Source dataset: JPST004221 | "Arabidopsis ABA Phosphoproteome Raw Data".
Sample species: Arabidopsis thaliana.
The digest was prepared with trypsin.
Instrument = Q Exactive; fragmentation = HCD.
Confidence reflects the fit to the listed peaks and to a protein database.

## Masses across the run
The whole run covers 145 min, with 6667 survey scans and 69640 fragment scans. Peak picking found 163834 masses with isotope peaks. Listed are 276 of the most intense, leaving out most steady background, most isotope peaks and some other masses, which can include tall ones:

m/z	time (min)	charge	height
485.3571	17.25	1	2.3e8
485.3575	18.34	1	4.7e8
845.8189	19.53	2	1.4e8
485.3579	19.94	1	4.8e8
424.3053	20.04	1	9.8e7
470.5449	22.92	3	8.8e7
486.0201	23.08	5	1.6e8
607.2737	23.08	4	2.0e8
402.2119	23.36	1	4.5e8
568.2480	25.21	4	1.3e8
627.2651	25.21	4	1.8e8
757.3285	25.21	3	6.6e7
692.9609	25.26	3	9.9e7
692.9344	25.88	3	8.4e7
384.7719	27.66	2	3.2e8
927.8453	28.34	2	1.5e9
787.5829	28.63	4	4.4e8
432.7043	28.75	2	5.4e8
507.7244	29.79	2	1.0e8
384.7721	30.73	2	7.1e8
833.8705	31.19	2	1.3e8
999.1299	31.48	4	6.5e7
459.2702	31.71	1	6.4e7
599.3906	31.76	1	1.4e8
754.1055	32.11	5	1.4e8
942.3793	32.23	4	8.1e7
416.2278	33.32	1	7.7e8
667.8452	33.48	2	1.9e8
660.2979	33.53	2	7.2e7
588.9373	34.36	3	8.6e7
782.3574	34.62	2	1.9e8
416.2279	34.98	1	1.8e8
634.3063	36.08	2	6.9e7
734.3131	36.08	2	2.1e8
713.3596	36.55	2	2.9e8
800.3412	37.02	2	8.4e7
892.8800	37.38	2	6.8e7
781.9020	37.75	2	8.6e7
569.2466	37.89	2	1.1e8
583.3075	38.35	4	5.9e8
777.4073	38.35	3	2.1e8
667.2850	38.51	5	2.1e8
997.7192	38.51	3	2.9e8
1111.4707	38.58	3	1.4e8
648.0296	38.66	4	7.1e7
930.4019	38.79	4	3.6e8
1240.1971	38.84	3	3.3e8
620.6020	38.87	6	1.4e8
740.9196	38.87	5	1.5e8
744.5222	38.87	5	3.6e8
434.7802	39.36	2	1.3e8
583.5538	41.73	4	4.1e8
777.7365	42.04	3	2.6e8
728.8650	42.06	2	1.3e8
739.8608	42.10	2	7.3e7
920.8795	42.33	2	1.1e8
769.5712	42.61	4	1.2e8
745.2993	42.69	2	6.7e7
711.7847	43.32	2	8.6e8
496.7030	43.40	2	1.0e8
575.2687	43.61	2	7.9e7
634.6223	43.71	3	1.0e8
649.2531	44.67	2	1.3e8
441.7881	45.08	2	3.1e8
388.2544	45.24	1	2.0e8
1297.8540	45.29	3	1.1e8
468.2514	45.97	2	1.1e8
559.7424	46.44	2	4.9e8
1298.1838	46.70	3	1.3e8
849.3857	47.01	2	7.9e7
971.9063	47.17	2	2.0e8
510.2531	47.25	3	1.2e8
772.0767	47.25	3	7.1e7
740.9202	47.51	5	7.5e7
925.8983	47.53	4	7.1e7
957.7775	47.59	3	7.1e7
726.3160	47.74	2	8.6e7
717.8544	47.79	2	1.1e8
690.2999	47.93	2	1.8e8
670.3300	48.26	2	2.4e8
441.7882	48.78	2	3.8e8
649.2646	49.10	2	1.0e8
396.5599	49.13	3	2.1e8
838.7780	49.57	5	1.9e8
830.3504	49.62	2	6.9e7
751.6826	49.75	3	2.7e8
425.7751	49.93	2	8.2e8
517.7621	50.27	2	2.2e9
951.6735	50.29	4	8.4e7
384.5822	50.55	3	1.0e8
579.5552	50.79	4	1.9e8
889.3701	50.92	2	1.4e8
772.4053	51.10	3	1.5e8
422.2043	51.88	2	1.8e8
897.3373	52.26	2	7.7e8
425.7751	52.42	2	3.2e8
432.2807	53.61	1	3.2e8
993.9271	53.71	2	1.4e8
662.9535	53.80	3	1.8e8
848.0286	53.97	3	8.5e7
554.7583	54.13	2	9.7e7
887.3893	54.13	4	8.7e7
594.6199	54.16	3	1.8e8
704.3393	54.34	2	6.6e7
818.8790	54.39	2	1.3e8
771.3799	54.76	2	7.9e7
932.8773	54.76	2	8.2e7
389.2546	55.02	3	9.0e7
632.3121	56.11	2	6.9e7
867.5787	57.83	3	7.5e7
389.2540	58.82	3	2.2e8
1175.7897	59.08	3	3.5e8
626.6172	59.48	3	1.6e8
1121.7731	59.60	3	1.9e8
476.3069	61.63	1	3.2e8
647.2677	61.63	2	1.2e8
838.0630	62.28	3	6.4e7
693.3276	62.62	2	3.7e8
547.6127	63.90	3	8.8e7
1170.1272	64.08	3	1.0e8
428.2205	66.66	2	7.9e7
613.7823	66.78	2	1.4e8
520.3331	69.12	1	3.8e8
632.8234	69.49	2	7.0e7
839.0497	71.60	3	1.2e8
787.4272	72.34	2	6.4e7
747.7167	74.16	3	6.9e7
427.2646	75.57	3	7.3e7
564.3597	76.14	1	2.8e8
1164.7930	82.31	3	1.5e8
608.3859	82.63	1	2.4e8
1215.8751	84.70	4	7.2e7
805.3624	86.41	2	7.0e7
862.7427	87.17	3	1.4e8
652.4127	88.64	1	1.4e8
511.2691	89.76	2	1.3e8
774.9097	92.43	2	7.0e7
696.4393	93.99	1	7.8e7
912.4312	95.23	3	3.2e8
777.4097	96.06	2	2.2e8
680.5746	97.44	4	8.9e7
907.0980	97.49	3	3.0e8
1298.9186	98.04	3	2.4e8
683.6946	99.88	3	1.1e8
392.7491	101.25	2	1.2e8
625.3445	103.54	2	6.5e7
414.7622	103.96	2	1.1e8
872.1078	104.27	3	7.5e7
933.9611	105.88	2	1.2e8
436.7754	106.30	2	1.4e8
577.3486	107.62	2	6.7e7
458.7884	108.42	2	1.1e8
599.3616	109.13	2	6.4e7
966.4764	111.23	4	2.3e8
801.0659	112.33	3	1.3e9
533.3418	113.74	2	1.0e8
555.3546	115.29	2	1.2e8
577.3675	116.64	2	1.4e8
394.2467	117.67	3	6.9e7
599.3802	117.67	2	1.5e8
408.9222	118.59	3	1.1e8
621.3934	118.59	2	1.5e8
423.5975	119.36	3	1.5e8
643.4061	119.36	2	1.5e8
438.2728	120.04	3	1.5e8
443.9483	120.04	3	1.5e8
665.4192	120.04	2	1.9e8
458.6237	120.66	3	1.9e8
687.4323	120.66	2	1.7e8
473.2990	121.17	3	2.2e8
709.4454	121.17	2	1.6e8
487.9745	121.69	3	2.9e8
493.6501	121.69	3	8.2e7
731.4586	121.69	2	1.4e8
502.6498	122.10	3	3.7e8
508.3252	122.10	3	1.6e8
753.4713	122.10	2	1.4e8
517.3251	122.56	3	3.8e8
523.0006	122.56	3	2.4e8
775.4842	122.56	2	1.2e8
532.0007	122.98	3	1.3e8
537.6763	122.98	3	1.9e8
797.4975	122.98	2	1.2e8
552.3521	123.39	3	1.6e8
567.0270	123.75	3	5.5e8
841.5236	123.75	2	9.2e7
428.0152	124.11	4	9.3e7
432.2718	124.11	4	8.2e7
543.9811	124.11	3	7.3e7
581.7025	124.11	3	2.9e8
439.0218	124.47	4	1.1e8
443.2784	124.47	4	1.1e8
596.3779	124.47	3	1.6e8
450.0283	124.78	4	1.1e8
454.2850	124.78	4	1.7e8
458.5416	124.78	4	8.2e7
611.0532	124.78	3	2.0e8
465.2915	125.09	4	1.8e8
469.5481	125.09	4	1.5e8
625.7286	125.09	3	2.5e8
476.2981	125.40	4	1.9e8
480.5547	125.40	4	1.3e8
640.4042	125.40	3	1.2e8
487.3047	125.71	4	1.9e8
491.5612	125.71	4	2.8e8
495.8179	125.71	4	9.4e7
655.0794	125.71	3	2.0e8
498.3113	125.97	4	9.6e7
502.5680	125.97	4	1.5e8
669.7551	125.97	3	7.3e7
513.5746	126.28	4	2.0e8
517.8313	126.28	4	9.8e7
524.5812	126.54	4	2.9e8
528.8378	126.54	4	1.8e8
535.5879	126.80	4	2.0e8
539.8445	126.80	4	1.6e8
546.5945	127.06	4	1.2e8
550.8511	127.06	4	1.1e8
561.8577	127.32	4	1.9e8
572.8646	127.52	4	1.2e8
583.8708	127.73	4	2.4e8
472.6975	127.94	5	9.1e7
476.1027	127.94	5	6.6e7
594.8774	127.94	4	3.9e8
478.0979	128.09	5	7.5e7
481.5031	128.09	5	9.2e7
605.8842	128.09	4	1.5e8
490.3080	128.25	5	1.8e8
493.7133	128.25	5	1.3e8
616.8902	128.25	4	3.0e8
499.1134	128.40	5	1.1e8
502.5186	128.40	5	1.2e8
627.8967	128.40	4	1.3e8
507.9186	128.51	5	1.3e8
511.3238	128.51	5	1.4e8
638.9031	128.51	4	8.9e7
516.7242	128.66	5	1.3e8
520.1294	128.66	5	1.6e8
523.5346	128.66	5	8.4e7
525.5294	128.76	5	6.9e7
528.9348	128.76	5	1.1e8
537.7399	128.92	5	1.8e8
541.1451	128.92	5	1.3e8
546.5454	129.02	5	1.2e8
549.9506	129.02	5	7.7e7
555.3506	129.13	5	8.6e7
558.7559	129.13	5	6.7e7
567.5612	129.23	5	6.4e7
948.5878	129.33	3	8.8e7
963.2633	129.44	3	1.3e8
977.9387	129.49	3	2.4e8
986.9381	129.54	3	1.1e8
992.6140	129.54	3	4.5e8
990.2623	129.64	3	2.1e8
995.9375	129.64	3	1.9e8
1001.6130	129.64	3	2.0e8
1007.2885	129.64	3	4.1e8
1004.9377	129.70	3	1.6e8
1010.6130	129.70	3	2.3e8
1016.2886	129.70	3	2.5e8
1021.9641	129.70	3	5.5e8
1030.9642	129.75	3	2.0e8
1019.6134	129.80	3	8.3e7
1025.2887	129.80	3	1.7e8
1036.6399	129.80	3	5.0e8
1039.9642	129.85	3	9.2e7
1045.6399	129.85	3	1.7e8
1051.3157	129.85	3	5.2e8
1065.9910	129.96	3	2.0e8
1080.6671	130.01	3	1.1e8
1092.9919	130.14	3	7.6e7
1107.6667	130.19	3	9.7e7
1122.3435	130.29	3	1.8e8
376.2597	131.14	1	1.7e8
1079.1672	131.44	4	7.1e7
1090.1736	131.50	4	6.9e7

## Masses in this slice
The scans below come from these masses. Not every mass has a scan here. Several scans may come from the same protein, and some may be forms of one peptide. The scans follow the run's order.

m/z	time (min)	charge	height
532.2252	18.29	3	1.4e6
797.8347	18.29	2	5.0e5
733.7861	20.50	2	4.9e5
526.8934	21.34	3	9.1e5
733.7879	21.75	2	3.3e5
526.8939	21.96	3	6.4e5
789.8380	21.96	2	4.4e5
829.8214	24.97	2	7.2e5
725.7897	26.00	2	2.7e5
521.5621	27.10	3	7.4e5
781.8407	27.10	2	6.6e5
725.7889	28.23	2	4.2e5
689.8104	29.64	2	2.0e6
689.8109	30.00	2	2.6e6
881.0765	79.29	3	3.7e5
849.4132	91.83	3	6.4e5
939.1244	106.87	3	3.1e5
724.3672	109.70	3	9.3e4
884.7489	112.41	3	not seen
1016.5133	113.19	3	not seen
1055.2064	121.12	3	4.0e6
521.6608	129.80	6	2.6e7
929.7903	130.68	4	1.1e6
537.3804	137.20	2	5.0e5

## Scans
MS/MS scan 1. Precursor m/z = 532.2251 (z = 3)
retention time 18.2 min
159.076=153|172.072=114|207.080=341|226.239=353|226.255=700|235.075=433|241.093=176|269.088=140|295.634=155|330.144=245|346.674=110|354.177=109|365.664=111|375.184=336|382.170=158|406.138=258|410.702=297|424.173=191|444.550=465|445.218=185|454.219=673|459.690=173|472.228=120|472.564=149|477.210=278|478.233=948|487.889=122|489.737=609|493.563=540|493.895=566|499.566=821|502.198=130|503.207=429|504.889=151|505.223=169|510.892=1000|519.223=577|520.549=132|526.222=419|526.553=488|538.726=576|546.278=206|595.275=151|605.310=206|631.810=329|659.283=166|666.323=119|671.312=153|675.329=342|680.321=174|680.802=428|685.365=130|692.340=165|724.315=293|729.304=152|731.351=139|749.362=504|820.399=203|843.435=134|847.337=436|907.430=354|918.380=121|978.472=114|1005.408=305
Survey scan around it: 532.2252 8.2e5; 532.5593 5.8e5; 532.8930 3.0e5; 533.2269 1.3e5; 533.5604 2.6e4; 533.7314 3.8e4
Matches: {"M[Oxidation]SGNLASAGSNS[Phospho]M[Oxidation]KK": "high", "M[Oxidation]SGNLASAGS[Phospho]NSM[Oxidation]KK": "very low"}
Assigned peaks (first sequence): internal AS (159.076), internal GN (172.072), a2 (207.080), b2 (235.075), internal AGSN (330.144), y6-H3PO4++ (346.674), y7-H3PO4++ (375.184), b4 (406.138), y8-H3PO4++ (410.702), y7++ (424.173), y9-H3PO4++ (454.219), y8++ (459.690), y10-H3PO4++ (489.737), precursor-H3PO4+++ (499.566), b5-NH3 (502.198), y9++ (503.207), precursor-CH4SO+++ (510.892), b5 (519.223), precursor-H2O+++ (526.222), precursor-NH3+++ (526.553), y10++ (538.726), y11-H3PO4++ (546.278), y5-H3PO4 (605.310), y13-H3PO4++ (631.810), b7-H2O (659.283), y14-H3PO4++ (675.329), y13++ (680.802), y6-H3PO4 (692.340), y14++ (724.315), y7-H3PO4 (749.362), y8-H3PO4 (820.399), y7 (847.337), y9-H3PO4 (907.430), y8 (918.380), y10-H3PO4 (978.472), y9 (1005.408)

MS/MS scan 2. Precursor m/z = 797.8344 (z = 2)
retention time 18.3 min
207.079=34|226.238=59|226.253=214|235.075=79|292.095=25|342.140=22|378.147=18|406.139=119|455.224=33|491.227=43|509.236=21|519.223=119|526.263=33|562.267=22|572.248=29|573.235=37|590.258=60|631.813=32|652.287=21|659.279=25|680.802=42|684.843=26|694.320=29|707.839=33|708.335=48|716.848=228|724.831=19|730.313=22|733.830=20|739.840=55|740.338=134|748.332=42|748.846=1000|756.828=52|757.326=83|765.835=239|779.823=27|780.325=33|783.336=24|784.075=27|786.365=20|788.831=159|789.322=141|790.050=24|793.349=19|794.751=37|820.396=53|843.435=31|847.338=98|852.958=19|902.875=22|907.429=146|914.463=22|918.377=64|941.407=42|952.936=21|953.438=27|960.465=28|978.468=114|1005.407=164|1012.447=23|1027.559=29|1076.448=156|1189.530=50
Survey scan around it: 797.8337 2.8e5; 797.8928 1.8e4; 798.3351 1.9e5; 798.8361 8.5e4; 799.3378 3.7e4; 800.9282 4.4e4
Same neutral mass as scan 1, at another charge and at about the same time. The peaks in common include that scan's b2, b4, b5, y7, y8, y9 and y13++.
Matches: {"M[Oxidation]SGNLASAGSNS[Phospho]M[Oxidation]KK": "low", "M[Oxidation]SGNLASAGS[Phospho]NSM[Oxidation]KK": "low"}
Assigned peaks (first sequence): a2 (207.079), b2 (235.075), b3 (292.095), b4-CH4SO (342.140), a4 (378.147), b4 (406.139), b5-CH4SO (455.224), a5 (491.227), b5 (519.223), b6-CH4SO (526.263), a6 (562.267), b6-H2O (572.248), b6-NH3 (573.235), b6 (590.258), y13-H3PO4++ (631.813), y12++ (652.287), b7-H2O (659.279), y13++ (680.802), b8-H2O (730.313), b8 (748.332), precursor-H3PO4++ (748.846), precursor-CH4SO++ (765.835), y7-CH4SO (783.336), precursor-H2O++ (788.831), precursor-NH3++ (789.322), y8-H3PO4 (820.396), y7 (847.338), y9-H3PO4 (907.429), y8 (918.377), y9-CH4SO (941.407), y10-H3PO4 (978.468), y9 (1005.407), y10-CH4SO (1012.447), y10 (1076.448), y11 (1189.530)

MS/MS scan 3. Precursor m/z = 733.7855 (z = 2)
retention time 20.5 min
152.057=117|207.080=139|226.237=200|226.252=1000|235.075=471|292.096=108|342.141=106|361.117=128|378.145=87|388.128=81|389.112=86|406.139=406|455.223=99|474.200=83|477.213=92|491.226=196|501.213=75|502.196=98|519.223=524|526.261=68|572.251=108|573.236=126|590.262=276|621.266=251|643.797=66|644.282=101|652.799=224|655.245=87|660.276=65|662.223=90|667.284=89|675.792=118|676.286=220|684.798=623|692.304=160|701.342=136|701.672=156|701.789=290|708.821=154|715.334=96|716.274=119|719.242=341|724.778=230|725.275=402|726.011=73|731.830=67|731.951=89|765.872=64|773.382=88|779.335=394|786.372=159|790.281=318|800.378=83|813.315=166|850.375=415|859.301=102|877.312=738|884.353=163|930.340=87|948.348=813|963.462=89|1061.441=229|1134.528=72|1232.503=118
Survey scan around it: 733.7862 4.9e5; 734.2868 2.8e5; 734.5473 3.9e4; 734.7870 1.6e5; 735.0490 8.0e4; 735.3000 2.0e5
Relative to scan 1, the neutral mass is about 128.10 Da lighter. The peaks in common include that scan's b2, b4 and b5. Moved by the same mass, divided by the ion's charge: that scan's y7 to 719.242 (y6 here), y8 to 790.281 (y7 here), y9 to 877.312 (y8 here), y14++ to 660.276 (y13++ here).
Matches: {"M[Oxidation]SGNLASAGSNS[Phospho]M[Oxidation]K": "high", "M[Oxidation]SGNLASAGS[Phospho]NSM[Oxidation]K": "very low"}
Assigned peaks (first sequence): a2 (207.080), b2 (235.075), b3 (292.096), b4-CH4SO (342.141), a4 (378.145), b4-H2O (388.128), b4-NH3 (389.112), b4 (406.139), b5-CH4SO (455.223), y4-H3PO4 (477.213), a5 (491.226), b5-H2O (501.213), b5-NH3 (502.196), b5 (519.223), b6-CH4SO (526.261), b6-H2O (572.251), b6-NH3 (573.236), b6 (590.262), y6-H3PO4 (621.266), y6-CH4SO (655.245), y13++ (660.276), y5 (662.223), precursor-H3PO4++ (684.798), y7-H3PO4 (692.304), precursor-CH4SO++ (701.789), y6 (719.242), precursor-H2O++ (724.778), precursor-NH3++ (725.275), y8-H3PO4 (779.335), y7 (790.281), y8-CH4SO (813.315), y9-H3PO4 (850.375), y8-H2O (859.301), y8 (877.312), y9-CH4SO (884.353), y9-H2O (930.340), y9 (948.348), y10-H3PO4 (963.462), y10 (1061.441), y12-H3PO4 (1134.528), y12 (1232.503)

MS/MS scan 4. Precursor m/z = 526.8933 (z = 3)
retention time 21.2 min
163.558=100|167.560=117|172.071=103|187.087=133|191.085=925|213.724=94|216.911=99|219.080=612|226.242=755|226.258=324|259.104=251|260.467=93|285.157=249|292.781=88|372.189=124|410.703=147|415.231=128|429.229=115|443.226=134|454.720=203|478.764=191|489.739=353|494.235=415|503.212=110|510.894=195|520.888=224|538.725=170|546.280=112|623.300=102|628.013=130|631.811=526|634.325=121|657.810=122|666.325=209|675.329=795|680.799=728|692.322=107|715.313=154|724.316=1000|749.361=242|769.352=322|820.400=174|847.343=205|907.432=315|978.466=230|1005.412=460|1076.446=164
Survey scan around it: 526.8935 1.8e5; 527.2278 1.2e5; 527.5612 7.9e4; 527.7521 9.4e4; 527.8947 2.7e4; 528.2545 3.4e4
Against scan 1, this peptide measures about 16.00 Da lighter. Recurring here: scan 1's y7, y9, y9++, y10++, y13++ and y14++. Moved by the same mass: scan 1's b2 to 219.080.
Matches: {"MSGNLASAGSNS[Phospho]M[Oxidation]KK": "low", "MSGNLASAGS[Phospho]NSM[Oxidation]KK": "low"}
Assigned peaks (first sequence): internal GN (172.071), a2 (191.085), b2 (219.080), internal SGN (259.104), internal GNL (285.157), internal SGNL (372.189), y8-H3PO4++ (410.703), y10-H3PO4++ (489.739), precursor-H3PO4+++ (494.235), y9++ (503.212), precursor-H2O+++ (520.888), y10++ (538.725), y11-H3PO4++ (546.280), y13-H3PO4++ (631.811), y14-H3PO4++ (675.329), y13++ (680.799), y14-CH4SO++ (692.322), b8-NH3 (715.313), y14++ (724.316), y7-H3PO4 (749.361), y8-H3PO4 (820.400), y7 (847.343), y9-H3PO4 (907.432), y10-H3PO4 (978.466), y9 (1005.412), y10 (1076.446)

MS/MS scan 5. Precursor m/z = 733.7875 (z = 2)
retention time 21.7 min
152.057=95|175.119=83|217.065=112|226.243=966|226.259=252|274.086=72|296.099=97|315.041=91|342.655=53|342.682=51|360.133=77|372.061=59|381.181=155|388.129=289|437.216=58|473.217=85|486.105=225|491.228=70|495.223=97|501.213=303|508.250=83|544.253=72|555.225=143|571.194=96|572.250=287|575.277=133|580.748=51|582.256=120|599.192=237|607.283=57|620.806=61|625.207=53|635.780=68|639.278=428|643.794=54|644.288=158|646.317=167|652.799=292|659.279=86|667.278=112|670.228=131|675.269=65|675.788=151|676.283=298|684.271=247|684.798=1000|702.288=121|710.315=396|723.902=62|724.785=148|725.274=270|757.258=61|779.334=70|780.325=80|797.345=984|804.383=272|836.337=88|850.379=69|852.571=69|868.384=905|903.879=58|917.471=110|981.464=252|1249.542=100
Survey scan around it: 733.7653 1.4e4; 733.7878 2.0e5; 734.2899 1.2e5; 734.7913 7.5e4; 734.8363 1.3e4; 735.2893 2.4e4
Matches: {"M[Oxidation]S[Phospho]GNLASAGSNSM[Oxidation]K": "very high"}
Assigned peaks: b2-H3PO4 (217.065), b3-H3PO4 (274.086), b2 (315.041), b3 (372.061), y3 (381.181), b4-H3PO4 (388.129), b4 (486.105), y4 (495.223), b5-H3PO4 (501.213), a5 (571.194), b6-H3PO4 (572.250), y6-CH4SO (575.277), y5 (582.256), b5 (599.192), y6 (639.278), y7-CH4SO (646.317), b7-H3PO4 (659.279), b6 (670.228), precursor-H3PO4++ (684.798), y7 (710.315), precursor-H2O++ (724.785), precursor-NH3++ (725.274), b7 (757.258), y8-H2O (779.334), y8-NH3 (780.325), y8 (797.345), y9-CH4SO (804.383), y9-H2O (850.379), y9 (868.384), y10-CH4SO (917.471), y10 (981.464)

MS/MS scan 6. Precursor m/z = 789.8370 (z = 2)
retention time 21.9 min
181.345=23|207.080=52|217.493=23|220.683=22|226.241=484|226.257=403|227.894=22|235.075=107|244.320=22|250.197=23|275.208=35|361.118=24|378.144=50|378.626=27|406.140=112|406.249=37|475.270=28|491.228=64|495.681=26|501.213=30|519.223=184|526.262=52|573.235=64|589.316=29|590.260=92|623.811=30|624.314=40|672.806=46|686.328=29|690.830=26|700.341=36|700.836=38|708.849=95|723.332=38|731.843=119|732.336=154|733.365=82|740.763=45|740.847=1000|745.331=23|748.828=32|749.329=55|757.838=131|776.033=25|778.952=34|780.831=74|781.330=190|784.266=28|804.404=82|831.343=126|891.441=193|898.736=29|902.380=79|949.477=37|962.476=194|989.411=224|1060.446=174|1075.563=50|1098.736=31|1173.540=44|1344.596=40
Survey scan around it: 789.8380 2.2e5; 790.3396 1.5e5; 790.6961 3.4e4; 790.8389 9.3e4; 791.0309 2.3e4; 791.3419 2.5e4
Compared with scan 1, this peptide measures about 15.99 Da lighter. The peaks in common include scan 1's b2, b4 and b5. Shifted by that mass, divided by the ion's charge: scan 1's y7 to 831.343, y8 to 902.380, y9 to 989.411, y13++ to 672.806.
Matches: {"M[Oxidation]SGNLASAGSNS[Phospho]MKK": "high", "M[Oxidation]SGNLASAGS[Phospho]NSMKK": "very low"}
Assigned peaks (first sequence): a2 (207.080), b2 (235.075), y2 (275.208), a4 (378.144), b4 (406.140), y3 (406.249), y4-H3PO4 (475.270), a5 (491.228), b5-H2O (501.213), b5 (519.223), b6-CH4SO (526.262), y5-H3PO4 (589.316), b6 (590.260), y13-H3PO4++ (623.811), y13-H3PO4++ 13C (624.314), y13++ (672.806), y7-H3PO4 (733.365), precursor-H3PO4++ (740.847), precursor-CH4SO++ (757.838), precursor-H2O++ (780.831), precursor-NH3++ (781.330), y8-H3PO4 (804.404), y7 (831.343), y9-H3PO4 (891.441), y8 (902.380), y10-H3PO4 (962.476), y9 (989.411), y10 (1060.446), y11-H3PO4 (1075.563), y11 (1173.540), y13 (1344.596)

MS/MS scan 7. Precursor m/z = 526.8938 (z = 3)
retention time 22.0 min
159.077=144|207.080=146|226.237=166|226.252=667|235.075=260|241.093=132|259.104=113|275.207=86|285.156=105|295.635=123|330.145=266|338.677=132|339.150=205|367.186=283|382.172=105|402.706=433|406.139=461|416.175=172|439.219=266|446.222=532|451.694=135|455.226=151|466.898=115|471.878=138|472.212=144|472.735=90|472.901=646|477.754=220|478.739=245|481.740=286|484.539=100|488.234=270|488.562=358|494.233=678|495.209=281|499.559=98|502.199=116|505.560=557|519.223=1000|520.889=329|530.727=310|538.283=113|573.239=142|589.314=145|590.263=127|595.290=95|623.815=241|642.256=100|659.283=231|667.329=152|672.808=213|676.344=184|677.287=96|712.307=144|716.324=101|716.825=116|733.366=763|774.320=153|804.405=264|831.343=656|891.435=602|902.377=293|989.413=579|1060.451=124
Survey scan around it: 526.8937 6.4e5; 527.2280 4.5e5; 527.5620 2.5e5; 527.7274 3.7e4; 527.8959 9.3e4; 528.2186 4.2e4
Same neutral mass as scan 6, at another charge and at about the same time. Recurring here: that scan's b5, b6, y2, y7, y8, y9, y10 and y13++.
Matches: {"M[Oxidation]SGNLASAGSNS[Phospho]MKK": "high"}
Assigned peaks: internal AS (159.077), a2 (207.080), b2 (235.075), internal SGN-H2O (241.093), internal SGN (259.104), y2 (275.207), internal GNL (285.156), y6-H3PO4++ (338.677), y7-H3PO4++ (367.186), y8-H3PO4++ (402.706), b4 (406.139), y7++ (416.175), y9-H3PO4++ (446.222), y8++ (451.694), b5-CH4SO (455.226), y10-H3PO4++ (481.740), precursor-H3PO4+++ (494.233), y9++ (495.209), b5-NH3 (502.199), precursor-CH4SO+++ (505.560), b5 (519.223), precursor-H2O+++ (520.889), y10++ (530.727), y11-H3PO4++ (538.283), y5-H3PO4 (589.314), b6 (590.263), y13-H3PO4++ (623.815), b7-H2O (659.283), y14-H3PO4++ (667.329), y13++ (672.808), y6-H3PO4 (676.344), b7 (677.287), y14++ (716.324), y14++ 13C (716.825), y7-H3PO4 (733.366), y6 (774.320), y8-H3PO4 (804.405), y7 (831.343), y9-H3PO4 (891.435), y8 (902.377), y9 (989.413), y10 (1060.451)

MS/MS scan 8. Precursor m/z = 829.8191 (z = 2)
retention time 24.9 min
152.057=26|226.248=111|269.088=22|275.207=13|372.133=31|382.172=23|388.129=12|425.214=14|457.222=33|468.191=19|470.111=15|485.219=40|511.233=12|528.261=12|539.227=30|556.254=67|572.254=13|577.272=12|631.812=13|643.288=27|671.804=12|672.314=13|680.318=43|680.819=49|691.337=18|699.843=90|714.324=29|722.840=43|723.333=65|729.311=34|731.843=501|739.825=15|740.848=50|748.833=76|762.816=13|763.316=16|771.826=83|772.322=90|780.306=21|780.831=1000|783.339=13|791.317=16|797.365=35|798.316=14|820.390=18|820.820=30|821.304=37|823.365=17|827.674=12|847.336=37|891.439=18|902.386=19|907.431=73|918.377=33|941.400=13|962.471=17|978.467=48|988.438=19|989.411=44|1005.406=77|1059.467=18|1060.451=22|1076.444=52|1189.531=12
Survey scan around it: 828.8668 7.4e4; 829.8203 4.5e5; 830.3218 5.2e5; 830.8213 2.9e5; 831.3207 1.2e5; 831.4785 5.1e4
Relative to scan 1, this peptide measures about 63.97 Da heavier. Recurring here: that scan's y7, y8 and y9. Shifted by that mass: that scan's b4 to 470.111.
Matches: {"MS[Phospho]GNLASAGSNS[Phospho]M[Oxidation]KK": "low", "MS[Phospho]GNLASAGS[Phospho]NSM[Oxidation]KK": "low"}
Assigned peaks (first sequence): y2 (275.207), b4-H3PO4 (372.133), b4 (470.111), b5-H3PO4 (485.219), b6-H3PO4 (556.254), y13-H3PO4++ (631.812), b7-H3PO4 (643.288), b8-H3PO4 (714.324), precursor-H3PO4++ (780.831), y7-CH4SO (783.339), y8-H3PO4 (820.390), precursor-H2O++ (820.820), precursor-NH3++ (821.304), y7 (847.336), y9-H3PO4 (907.431), y8 (918.377), y10-H3PO4 (978.467), y9 (1005.406), y10 (1076.444), y11 (1189.531)

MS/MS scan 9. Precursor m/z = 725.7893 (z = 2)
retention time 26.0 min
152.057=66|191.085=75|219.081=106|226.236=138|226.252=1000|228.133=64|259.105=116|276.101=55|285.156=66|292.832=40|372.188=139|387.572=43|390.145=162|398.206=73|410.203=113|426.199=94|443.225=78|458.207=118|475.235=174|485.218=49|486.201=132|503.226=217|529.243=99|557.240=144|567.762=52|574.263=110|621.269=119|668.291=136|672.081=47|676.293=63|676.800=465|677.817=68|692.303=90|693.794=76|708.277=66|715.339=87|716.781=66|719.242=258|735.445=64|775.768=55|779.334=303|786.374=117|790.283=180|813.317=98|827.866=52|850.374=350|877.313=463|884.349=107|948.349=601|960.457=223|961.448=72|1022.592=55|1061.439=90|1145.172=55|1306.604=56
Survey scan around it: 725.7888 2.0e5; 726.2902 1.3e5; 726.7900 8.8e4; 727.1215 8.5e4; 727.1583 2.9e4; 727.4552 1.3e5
Relative to scan 3, this peptide measures about 15.99 Da lighter. Recurring here: that scan's y6, y7, y8, y9 and y10. Shifted by that mass: that scan's b2 to 219.081, b3 to 276.101, b4 to 390.145, b5 to 503.226, b6 to 574.263.
Matches: {"MSGNLASAGSNS[Phospho]M[Oxidation]K": "moderate", "MSGNLASAGS[Phospho]NSM[Oxidation]K": "very low"}
Assigned peaks (first sequence): a2 (191.085), b2 (219.081), internal NL (228.133), internal SGN (259.105), b3 (276.101), internal GNL (285.156), internal SGNL (372.188), b4 (390.145), a5 (475.235), b5-H2O (485.218), b5-NH3 (486.201), b5 (503.226), b6-NH3 (557.240), y12-H3PO4++ (567.762), b6 (574.263), y6-H3PO4 (621.269), precursor-H3PO4++ (676.800), y7-H3PO4 (692.303), precursor-CH4SO++ (693.794), precursor-H2O++ (716.781), y6 (719.242), y8-H3PO4 (779.334), y7 (790.283), y8-CH4SO (813.317), y9-H3PO4 (850.374), y8 (877.313), y9-CH4SO (884.349), y9 (948.349), y10 (1061.439)

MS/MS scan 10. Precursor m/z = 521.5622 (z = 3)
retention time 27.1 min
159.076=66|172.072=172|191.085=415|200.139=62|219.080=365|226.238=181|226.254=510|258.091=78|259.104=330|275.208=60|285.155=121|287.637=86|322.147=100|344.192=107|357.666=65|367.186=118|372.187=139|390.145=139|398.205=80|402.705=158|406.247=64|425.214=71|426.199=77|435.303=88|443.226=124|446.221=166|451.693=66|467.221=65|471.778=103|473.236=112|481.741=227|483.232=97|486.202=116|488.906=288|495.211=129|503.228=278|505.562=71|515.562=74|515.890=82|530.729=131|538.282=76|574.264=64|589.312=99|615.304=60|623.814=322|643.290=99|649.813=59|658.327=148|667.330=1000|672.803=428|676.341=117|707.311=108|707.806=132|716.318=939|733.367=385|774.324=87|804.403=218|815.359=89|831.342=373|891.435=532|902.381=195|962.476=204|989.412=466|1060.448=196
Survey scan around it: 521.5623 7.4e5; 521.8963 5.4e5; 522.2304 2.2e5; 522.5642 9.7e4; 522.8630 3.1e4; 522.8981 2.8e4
Against scan 6, this peptide measures about 15.99 Da lighter. Recurring here: that scan's y2, y3, y7, y8, y9, y10 and y13++. Moved by the same mass: that scan's b2 to 219.080, b4 to 390.145, b5 to 503.228, b6 to 574.264.
Matches: {"MSGNLASAGSNS[Phospho]MKK": "high", "MSGNLASAGS[Phospho]NSMKK": "very low"}
Assigned peaks (first sequence): internal AS (159.076), internal GN (172.072), a2 (191.085), b2 (219.080), b3-H2O (258.091), internal SGN (259.104), y2 (275.208), internal GNL (285.155), y7-H3PO4++ (367.186), internal SGNL (372.187), b4 (390.145), y8-H3PO4++ (402.705), y3 (406.247), y9-H3PO4++ (446.221), y8++ (451.693), y10-H3PO4++ (481.741), b5-NH3 (486.202), precursor-H3PO4+++ (488.906), y9++ (495.211), b5 (503.228), precursor-H2O+++ (515.562), precursor-NH3+++ (515.890), y10++ (530.729), y11-H3PO4++ (538.282), b6 (574.264), y5-H3PO4 (589.312), y13-H3PO4++ (623.814), b7-H2O (643.290), y14-H3PO4++ (667.330), y13++ (672.803), y6-H3PO4 (676.341), y14-H2O++ (707.311), y14-NH3++ (707.806), y14++ (716.318), y7-H3PO4 (733.367), y6 (774.324), y8-H3PO4 (804.403), y7 (831.342), y9-H3PO4 (891.435), y8 (902.381), y10-H3PO4 (962.476), y9 (989.412), y10 (1060.448)

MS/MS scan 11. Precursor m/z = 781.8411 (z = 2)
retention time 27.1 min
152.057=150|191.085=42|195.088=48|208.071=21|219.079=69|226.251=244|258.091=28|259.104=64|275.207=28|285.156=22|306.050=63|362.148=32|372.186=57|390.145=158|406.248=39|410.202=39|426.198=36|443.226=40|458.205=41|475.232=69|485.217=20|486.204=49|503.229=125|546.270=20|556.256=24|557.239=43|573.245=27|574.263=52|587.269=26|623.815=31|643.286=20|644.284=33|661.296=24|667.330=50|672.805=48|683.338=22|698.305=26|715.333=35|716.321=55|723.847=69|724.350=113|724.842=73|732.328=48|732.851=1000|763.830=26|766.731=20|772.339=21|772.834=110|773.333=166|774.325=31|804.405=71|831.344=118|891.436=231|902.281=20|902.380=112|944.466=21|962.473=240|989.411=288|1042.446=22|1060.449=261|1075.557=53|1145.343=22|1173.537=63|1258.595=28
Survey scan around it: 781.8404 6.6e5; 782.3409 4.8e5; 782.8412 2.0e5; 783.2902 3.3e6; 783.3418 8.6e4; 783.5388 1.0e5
The same neutral mass as scan 10, in a different charge state and at about the same time. Shared peaks include scan 10's y3, y6, y7, y8, y9, y10, y13++ and y14++.
Matches: {"MSGNLASAGSNS[Phospho]MKK": "high", "MSGNLASAGS[Phospho]NSMKK": "very low"}
Assigned peaks (first sequence): a2 (191.085), b2 (219.079), b3-H2O (258.091), internal SGN (259.104), y2 (275.207), internal GNL (285.156), a4 (362.148), internal SGNL (372.186), b4 (390.145), y3 (406.248), a5 (475.232), b5-H2O (485.217), b5-NH3 (486.204), b5 (503.229), a6 (546.270), b6-H2O (556.256), b6-NH3 (557.239), y4 (573.245), b6 (574.263), y11++ (587.269), y13-H3PO4++ (623.815), b7-H2O (643.286), y12++ (644.284), b7 (661.296), y14-H3PO4++ (667.330), y13++ (672.805), y14++ (716.321), b8 (732.328), precursor-H3PO4++ (732.851), b9-NH3 (772.339), precursor-H2O++ (772.834), precursor-NH3++ (773.333), y6 (774.325), y8-H3PO4 (804.405), y7 (831.344), y9-H3PO4 (891.436), y8 (902.380), y10-H3PO4 (962.473), y9 (989.411), y10-H2O (1042.446), y10 (1060.449), y11-H3PO4 (1075.557), y11 (1173.537)

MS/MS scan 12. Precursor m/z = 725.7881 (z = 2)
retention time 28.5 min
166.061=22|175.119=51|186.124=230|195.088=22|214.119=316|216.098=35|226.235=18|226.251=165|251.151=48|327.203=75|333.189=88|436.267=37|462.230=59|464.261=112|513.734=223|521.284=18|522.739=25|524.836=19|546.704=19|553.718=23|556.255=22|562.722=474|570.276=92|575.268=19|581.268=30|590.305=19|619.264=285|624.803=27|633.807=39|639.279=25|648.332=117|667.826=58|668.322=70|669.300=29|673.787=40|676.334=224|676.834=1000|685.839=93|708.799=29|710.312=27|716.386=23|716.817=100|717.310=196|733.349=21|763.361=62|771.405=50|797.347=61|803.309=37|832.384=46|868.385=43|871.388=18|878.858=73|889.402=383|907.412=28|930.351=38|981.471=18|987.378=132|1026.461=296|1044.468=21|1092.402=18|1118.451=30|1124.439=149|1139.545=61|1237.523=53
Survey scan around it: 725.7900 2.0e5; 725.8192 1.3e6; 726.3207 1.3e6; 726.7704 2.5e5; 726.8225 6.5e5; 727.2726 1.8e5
Compared with scan 5, the neutral mass is about 16.00 Da lighter. The peaks in common include that scan's y6, y7, y8, y9 and y10.
Matches: {"MS[Phospho]GNLASAGSNSM[Oxidation]K": "high"}
Assigned peaks: b6-H3PO4 (556.255), y6 (639.279), y7 (710.312), y8-CH4SO (733.349), y8 (797.347), y9 (868.385), y10 (981.471)

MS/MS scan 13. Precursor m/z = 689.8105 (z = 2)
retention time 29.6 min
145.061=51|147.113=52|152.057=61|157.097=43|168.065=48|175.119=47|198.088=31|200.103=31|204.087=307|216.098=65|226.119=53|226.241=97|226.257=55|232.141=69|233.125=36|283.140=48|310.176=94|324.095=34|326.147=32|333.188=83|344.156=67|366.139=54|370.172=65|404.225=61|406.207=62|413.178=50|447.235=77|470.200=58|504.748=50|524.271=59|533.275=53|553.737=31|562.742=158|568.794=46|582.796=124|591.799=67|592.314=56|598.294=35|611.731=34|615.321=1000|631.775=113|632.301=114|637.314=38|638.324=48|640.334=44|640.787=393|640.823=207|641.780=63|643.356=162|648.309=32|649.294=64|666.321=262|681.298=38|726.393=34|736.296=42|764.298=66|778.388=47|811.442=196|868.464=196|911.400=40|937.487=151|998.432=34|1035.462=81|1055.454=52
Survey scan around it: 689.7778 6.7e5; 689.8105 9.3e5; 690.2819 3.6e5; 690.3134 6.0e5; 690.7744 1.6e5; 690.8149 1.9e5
Matches: {"SGAQS[Phospho]GPVPNATGR": "very high"}
Assigned peaks: b2 (145.061), y1 (175.119), b3-H2O (198.088), internal AQ (200.103), b3 (216.098), y2 (232.141), internal PNA (283.140), b4-H2O (326.147), y3 (333.188), b4 (344.156), y4 (404.225), b5-H3PO4 (413.178), b6-H3PO4 (470.200), y11-H3PO4++ (533.275), y12-H3PO4++ (568.794), y6-NH3 (598.294), y6 (615.321), precursor-H3PO4++ (640.823), b8-H3PO4 (666.321), precursor-NH3++ (681.298), b8 (764.298), y8 (811.442), y9 (868.464), y10-H3PO4 (937.487), y10 (1035.462)

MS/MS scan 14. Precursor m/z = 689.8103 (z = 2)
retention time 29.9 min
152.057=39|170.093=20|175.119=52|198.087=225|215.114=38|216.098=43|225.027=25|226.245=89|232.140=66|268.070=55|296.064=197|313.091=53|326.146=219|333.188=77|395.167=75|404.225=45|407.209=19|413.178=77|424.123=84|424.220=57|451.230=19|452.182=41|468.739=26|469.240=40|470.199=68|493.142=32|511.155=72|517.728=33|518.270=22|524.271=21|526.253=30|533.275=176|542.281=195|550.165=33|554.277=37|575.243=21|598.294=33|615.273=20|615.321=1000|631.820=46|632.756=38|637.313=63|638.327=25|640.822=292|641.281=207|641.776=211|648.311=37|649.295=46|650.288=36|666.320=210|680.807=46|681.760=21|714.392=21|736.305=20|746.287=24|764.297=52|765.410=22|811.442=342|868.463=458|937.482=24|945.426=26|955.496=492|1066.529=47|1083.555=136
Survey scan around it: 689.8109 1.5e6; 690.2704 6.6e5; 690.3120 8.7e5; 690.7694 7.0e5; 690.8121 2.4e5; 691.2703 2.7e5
The same precursor as scan 13 and at about the same time. A modification may sit on another residue here, which would move the fragments between the two sites. Shared peaks include that scan's b8, y1, y2, y3, y4, y6, y8 and y9.
Matches: {"S[Phospho]GAQSGPVPNATGR": "very high"}
Assigned peaks: y1 (175.119), b3-H3PO4 (198.087), y2-NH3 (215.114), internal QS (216.098), b2 (225.027), y2 (232.140), a3 (268.070), b3 (296.064), b4-H3PO4 (326.146), y3 (333.188), y4 (404.225), b5-H3PO4 (413.178), b4 (424.123), b6-H3PO4 (470.199), b5-H2O (493.142), b5 (511.155), y5 (518.270), y11-H2O++ (533.275), y11++ (542.281), b6-H2O (550.165), y6-NH3 (598.294), y6 (615.321), precursor-H3PO4++ (640.822), b8-H3PO4 (666.320), precursor-H2O++ (680.807), y7 (714.392), a8 (736.305), b8-H2O (746.287), b8 (764.297), y8 (811.442), y9 (868.463), y10-H2O (937.482), y10 (955.496), y11-NH3 (1066.529), y11 (1083.555)

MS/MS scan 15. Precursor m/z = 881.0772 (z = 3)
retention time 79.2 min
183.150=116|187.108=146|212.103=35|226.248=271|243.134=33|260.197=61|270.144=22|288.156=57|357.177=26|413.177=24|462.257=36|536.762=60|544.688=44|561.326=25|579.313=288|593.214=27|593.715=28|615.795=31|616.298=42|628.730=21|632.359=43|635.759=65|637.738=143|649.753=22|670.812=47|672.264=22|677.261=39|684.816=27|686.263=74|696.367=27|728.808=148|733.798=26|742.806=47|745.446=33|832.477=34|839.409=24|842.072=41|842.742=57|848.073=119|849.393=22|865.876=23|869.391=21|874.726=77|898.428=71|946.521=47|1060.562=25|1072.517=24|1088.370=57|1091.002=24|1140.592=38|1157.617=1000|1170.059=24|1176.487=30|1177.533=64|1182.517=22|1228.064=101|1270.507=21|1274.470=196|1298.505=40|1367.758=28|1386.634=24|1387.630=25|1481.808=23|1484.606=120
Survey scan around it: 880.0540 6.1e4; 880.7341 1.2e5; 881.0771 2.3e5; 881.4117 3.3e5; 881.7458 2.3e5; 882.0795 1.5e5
Matches: {"SVTSSS[Phospho]SSGHYNPIPNNSLAVSDIK": "very low", "SVTSSSS[Phospho]SGHYNPIPNNSLAVSDIK": "very low", "SVTSSSSS[Phospho]GHYNPIPNNSLAVSDIK": "very low", "SVTSS[Phospho]SSSGHYNPIPNNSLAVSDIK": "very low"}
Assigned peaks (first sequence): b2 (187.108), internal NP (212.103), y2 (260.197), b3-H2O (270.144), b3 (288.156), b4-H2O (357.177), internal PNNS (413.177), y4 (462.257), y5 (561.326), y11++ (579.313), b12-H2O++ (628.730), y6 (632.359), b12++ (637.738), b13-H2O++ (677.261), b13++ (686.263), b14-H2O++ (733.798), b14++ (742.806), y7 (745.446), y8 (832.477), y9 (946.521), y10 (1060.562), y11-NH3 (1140.592), y11 (1157.617), b12-H3PO4 (1176.487), y22++ (1177.533), b23-H2O++ (1182.517), y23++ (1228.064), b12 (1274.470), y13 (1367.758), b14-H3PO4 (1386.634), b14-H3PO4 13C (1387.630), y14 (1481.808), b14 (1484.606)

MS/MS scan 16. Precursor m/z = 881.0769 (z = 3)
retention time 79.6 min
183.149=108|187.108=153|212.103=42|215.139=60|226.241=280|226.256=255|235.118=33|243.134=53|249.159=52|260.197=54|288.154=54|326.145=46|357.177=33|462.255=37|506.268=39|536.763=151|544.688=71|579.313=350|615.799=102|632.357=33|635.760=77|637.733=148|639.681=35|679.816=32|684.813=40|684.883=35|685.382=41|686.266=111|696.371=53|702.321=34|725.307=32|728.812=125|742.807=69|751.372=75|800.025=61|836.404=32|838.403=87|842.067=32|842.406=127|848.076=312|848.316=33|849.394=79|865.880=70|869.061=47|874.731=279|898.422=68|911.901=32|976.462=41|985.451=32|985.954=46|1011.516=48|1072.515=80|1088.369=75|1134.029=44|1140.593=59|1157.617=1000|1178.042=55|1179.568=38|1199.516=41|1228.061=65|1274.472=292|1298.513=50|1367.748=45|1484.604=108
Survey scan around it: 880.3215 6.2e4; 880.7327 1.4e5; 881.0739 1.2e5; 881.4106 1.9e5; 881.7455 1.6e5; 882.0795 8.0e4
Matches: {"SVTSSSSSGHY[Phospho]NPIPNNSLAVSDIK": "moderate"}
Assigned peaks: b2 (187.108), internal NP (212.103), y2 (260.197), b3 (288.154), internal PNN (326.145), b4-H2O (357.177), y4 (462.255), y11++ (579.313), y6 (632.357), b12++ (637.733), b13++ (686.266), b14++ (742.807), y21++ (1134.029), y11-NH3 (1140.593), y11 (1157.617), y23++ (1228.061), b12 (1274.472), y13 (1367.748), b14 (1484.604)

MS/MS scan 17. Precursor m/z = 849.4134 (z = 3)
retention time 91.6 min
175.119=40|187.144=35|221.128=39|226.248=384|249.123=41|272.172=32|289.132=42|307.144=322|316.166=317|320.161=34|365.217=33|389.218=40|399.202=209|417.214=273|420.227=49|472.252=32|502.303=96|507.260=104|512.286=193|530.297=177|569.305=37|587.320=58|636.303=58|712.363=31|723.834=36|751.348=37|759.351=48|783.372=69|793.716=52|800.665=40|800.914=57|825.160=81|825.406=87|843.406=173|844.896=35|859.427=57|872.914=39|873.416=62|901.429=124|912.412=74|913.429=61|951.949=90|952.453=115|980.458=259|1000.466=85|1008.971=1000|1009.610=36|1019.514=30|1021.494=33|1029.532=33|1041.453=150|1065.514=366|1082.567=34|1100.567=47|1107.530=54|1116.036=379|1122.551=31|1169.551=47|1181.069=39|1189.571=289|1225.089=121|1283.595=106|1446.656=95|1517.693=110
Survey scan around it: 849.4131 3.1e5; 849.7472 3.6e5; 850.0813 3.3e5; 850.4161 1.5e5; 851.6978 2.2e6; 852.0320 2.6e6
Matches: {"PAFTLGGTGGGIAYNKEEFESIC[Carbamidomethyl]K": "very high"}
Assigned peaks: internal FT-CO (221.128), internal FT (249.123), y2-H2O (289.132), y2 (307.144), b3 (316.166), internal AFT (320.161), a4 (389.218), b4-H2O (399.202), b4 (417.214), y3 (420.227), a5 (502.303), y4 (507.260), b5-H2O (512.286), b5 (530.297), b6-H2O (569.305), b6 (587.320), y5 (636.303), y11++ (723.834), y12++ (759.351), y6 (783.372), precursor-H2O+++ (843.406), b10 (859.427), y15++ (872.914), y15++ 13C (873.416), y16++ (901.429), y7 (912.412), y17++ (951.949), y17++ 13C (952.453), y18++ (980.458), y19-NH3++ (1000.466), y19++ (1008.971), b12 (1029.532), y8 (1041.453), y20++ (1065.514), b13-H2O (1082.567), b13 (1100.567), y21-NH3++ (1107.530), y21++ (1116.036), y9 (1169.551), y22++ (1189.571), y23++ (1225.089), y10 (1283.595), y11 (1446.656), y12 (1517.693)

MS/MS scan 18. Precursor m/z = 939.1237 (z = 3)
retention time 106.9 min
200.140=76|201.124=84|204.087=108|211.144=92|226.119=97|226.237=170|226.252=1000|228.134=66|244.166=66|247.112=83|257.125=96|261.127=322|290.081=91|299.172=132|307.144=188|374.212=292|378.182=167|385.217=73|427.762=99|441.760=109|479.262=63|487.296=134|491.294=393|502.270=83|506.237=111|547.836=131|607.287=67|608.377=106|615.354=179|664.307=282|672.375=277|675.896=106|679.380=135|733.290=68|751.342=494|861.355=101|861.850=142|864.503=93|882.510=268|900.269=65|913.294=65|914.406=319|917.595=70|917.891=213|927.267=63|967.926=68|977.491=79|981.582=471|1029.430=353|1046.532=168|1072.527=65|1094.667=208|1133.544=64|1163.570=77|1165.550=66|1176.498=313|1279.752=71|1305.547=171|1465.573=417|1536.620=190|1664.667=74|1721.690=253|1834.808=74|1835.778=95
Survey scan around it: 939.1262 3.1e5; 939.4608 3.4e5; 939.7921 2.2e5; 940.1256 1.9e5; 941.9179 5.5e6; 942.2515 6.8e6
Matches: {"IM[Oxidation]ILGAGPIVIGQAC[Carbamidomethyl]EFDYSGTQAC[Carbamidomethyl]K": "very high"}
Assigned peaks: internal PI (211.144), internal AGP (226.119), internal GQA (257.125), b2 (261.127), internal C[Carbamidomethyl]E (290.081), internal IGQ (299.172), y2 (307.144), b3 (374.212), y3 (378.182), b4 (487.296), y4 (506.237), y5 (607.287), b7-CH4SO (608.377), b6 (615.354), y6 (664.307), b7 (672.375), y12++ (733.290), y7 (751.342), y15++ (861.355), y15++ 13C (861.850), b9-H2O (864.503), b9 (882.510), y8 (914.406), y16++ (917.891), b10 (981.582), y9 (1029.430), b11 (1094.667), y10 (1176.498), b13 (1279.752), y11 (1305.547), y12 (1465.573), y13 (1536.620), y14 (1664.667), y15 (1721.690)

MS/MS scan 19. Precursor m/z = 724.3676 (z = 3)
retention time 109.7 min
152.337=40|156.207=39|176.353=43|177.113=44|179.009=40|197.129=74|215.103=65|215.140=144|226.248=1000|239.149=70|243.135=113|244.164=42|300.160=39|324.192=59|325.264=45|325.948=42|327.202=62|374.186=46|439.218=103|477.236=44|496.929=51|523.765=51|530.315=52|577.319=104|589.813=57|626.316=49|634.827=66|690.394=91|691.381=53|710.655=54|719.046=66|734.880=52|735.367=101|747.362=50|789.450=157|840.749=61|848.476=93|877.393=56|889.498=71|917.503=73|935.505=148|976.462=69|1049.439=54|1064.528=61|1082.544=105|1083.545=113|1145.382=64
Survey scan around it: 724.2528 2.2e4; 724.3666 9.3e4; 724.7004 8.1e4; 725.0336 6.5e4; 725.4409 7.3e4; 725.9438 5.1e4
Matches: {"ELVDVEQYLM[Oxidation]SGTLSEITK": "high"}
Assigned peaks: a2 (215.140), b2 (243.135), b3-H2O (324.192), b4-H2O (439.218), y5 (577.319), y11-NH3++ (589.813), y6 (690.394), y13-H2O++ (734.880), y13-NH3++ (735.367), y8 (848.476), y9-H2O (917.503), y9 (935.505), b8 (976.462), y10-H2O (1064.528), y10 (1082.544), y10 13C (1083.545)

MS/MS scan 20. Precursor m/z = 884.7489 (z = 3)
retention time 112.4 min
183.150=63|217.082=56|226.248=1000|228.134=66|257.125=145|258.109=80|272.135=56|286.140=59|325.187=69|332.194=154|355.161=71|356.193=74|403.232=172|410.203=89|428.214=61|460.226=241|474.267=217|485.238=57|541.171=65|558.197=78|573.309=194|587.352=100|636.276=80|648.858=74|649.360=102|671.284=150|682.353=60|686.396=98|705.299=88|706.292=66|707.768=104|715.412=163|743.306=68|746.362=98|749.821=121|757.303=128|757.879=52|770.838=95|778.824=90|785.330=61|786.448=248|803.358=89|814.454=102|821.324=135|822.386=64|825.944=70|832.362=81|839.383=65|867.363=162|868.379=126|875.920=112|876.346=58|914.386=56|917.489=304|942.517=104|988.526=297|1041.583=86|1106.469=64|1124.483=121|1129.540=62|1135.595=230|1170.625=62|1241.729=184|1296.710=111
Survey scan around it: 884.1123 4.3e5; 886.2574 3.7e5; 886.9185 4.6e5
Matches: {"STGEVM[Oxidation]SISSEFSSAFAMAQIAAGQK as its M+1 isotope": "high"}
Assigned peaks: internal AGQ (257.125), internal GEV (286.140), y3 (332.194), y4 (403.232), y5 (474.267), y6 (587.352), y7 (715.412), y8 (786.448), b8-H2O (803.358), y9 (917.489), y10 (988.526), b11-H2O (1106.469), b11 (1124.483), y11 (1135.595)

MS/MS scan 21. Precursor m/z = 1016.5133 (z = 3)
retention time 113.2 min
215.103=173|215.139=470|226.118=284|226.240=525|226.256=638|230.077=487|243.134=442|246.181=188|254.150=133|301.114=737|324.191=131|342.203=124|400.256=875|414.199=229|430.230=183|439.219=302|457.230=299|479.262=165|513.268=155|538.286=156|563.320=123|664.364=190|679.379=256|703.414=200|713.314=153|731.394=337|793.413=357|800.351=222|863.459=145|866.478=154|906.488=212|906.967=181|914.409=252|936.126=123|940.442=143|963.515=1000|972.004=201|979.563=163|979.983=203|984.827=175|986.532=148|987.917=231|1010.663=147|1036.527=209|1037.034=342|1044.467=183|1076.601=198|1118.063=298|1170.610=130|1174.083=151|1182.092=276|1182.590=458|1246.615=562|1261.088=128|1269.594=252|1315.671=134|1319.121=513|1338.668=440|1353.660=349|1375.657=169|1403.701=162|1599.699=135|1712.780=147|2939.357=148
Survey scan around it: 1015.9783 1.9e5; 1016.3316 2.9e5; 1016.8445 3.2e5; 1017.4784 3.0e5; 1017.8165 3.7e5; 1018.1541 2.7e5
Matches: {"ELVDVEQYLM[Oxidation]SGTLSEITKEDLYEVK": "high"}
Assigned peaks: a2 (215.139), b2 (243.134), y2 (246.181), b3-H2O (324.191), b3 (342.203), b4-H2O (439.219), b4 (457.230), y4 (538.286), y17++ (979.983), y18++ (1036.527), y18++ 13C (1037.034), y19++ (1118.063), y20++ (1182.092), y20++ 13C (1182.590), y21++ (1246.615), y23++ (1353.660)

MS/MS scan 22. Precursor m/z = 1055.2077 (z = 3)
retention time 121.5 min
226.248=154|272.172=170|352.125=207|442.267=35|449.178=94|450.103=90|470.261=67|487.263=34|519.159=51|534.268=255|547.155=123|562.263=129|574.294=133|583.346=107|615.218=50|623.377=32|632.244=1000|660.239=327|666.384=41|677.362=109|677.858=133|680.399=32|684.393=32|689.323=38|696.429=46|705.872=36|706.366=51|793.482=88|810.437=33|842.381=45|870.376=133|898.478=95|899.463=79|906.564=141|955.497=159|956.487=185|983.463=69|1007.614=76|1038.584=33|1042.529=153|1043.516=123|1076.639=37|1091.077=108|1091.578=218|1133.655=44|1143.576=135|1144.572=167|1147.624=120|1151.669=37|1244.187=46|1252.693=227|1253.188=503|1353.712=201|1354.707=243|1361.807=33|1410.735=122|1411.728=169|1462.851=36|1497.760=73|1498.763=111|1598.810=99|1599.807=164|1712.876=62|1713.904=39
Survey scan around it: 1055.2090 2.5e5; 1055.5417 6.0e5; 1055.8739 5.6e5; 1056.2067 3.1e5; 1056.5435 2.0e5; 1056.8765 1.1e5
Matches: {"[Gln->pyro-Glu]-QNS[Phospho]GPIPILPTTGLITSGPITSGPLNSSGAPR": "very high"}
Assigned peaks: y2 (272.172), b4-H3PO4 (352.125), b5-H3PO4 (449.178), b4 (450.103), internal PTTGL (470.261), y5 (487.263), a5 (519.159), b5 (547.155), b6-H3PO4 (562.263), y6 (574.294), internal PTTGLI (583.346), internal PILPTT (623.377), a6 (632.244), b6 (660.239), y14++ (677.362), y15++ (705.872), a8 (842.381), b8 (870.376), y9 (898.478), y10 (955.497), b9 (983.463), y11 (1042.529), y23++ (1091.077), y23++ 13C (1091.578), y12 (1143.576), y12 13C (1144.572), y24++ (1147.624), y26-NH3++ (1244.187), y26++ (1252.693), y26++ 13C (1253.188), y14 (1353.712), y14 13C (1354.707), y15 (1410.735), y15 13C (1411.728), y16 (1497.760), y16 13C (1498.763), y17 (1598.810), y17 13C (1599.807)

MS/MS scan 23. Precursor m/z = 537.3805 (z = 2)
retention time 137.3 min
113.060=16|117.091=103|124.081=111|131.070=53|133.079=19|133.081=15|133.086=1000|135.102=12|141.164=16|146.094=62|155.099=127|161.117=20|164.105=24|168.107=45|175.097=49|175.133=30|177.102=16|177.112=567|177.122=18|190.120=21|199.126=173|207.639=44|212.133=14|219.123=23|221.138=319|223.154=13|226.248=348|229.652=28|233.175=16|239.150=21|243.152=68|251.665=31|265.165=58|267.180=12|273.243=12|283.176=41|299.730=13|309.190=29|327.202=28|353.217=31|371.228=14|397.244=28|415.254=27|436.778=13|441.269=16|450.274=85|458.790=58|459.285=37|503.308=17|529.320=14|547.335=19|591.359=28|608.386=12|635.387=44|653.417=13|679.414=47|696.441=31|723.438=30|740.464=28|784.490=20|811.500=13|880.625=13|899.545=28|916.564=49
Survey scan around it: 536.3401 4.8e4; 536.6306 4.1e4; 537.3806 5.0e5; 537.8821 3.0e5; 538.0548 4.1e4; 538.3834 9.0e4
Matches: no confident match

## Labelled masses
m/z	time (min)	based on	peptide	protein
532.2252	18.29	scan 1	M[Oxidation]SGNLASAGSNS[Phospho]M[Oxidation]KK (site uncertain)	hypothetical protein (A0A178WI32)
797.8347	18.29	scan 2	M[Oxidation]SGNLASAGSNS[Phospho]M[Oxidation]KK (site uncertain)	hypothetical protein (A0A178WI32)
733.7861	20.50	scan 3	M[Oxidation]SGNLASAGSNS[Phospho]M[Oxidation]K (site uncertain)	hypothetical protein (A0A178WI32)
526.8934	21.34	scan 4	MSGNLASAGSNS[Phospho]M[Oxidation]KK (site uncertain)	hypothetical protein (A0A178WI32)
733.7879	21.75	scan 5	M[Oxidation]S[Phospho]GNLASAGSNSM[Oxidation]K	hypothetical protein (A0A178WI32)
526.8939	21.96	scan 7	M[Oxidation]SGNLASAGSNS[Phospho]MKK	hypothetical protein (A0A178WI32)
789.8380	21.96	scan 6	M[Oxidation]SGNLASAGSNS[Phospho]MKK (site uncertain)	hypothetical protein (A0A178WI32)
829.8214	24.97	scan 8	MS[Phospho]GNLASAGSNS[Phospho]M[Oxidation]KK (site uncertain)	hypothetical protein (A0A178WI32)
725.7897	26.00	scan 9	MSGNLASAGSNS[Phospho]M[Oxidation]K (site uncertain)	hypothetical protein (A0A178WI32)
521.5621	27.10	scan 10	MSGNLASAGSNS[Phospho]MKK (site uncertain)	hypothetical protein (A0A178WI32)
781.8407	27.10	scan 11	MSGNLASAGSNS[Phospho]MKK (site uncertain)	hypothetical protein (A0A178WI32)
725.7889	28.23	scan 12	MS[Phospho]GNLASAGSNSM[Oxidation]K	hypothetical protein (A0A178WI32)
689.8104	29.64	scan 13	SGAQS[Phospho]GPVPNATGR	hypothetical protein (A0A178WI32)
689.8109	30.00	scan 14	S[Phospho]GAQSGPVPNATGR	hypothetical protein (A0A178WI32)
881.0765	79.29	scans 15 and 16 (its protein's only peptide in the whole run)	SVTSSSSSGHY[Phospho]NPIPNNSLAVSDIK (uncertain)	PTEN2B, if the peptide is right (rests on one peptide)
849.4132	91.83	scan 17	PAFTLGGTGGGIAYNKEEFESIC[Carbamidomethyl]K	CARB
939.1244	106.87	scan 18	IM[Oxidation]ILGAGPIVIGQAC[Carbamidomethyl]EFDYSGTQAC[Carbamidomethyl]K	CARB
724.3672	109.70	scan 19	ELVDVEQYLM[Oxidation]SGTLSEITK	CARB
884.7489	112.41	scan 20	STGEVM[Oxidation]SISSEFSSAFAMAQIAAGQK as its M+1 isotope	CARB
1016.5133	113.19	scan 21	ELVDVEQYLM[Oxidation]SGTLSEITKEDLYEVK	CARB
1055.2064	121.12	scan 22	[Gln->pyro-Glu]-QNS[Phospho]GPIPILPTTGLITSGPITSGPLNSSGAPR	hypothetical protein (A0A178WI32)
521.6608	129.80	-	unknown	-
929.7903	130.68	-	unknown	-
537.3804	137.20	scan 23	unknown	-

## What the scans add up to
- Scans 1, 2, 3, 4, 5, 6, 7, 8, 9, 10, 11, 12, 13, 14 and 22: 4 peptides of hypothetical protein (AXX17_At1g73560, A0A178WI32). These scans cover residues 74-102 and 129-160 of its 468 residues.
- Scans 17, 18, 19, 20 and 21: 5 peptides of Carbamoyl phosphate synthase arginine-specific large chain, chloroplastic (CARB, Q42601). These scans cover residues 101-126, 262-285, 559-584 and 1018-1043 of its 1187 residues.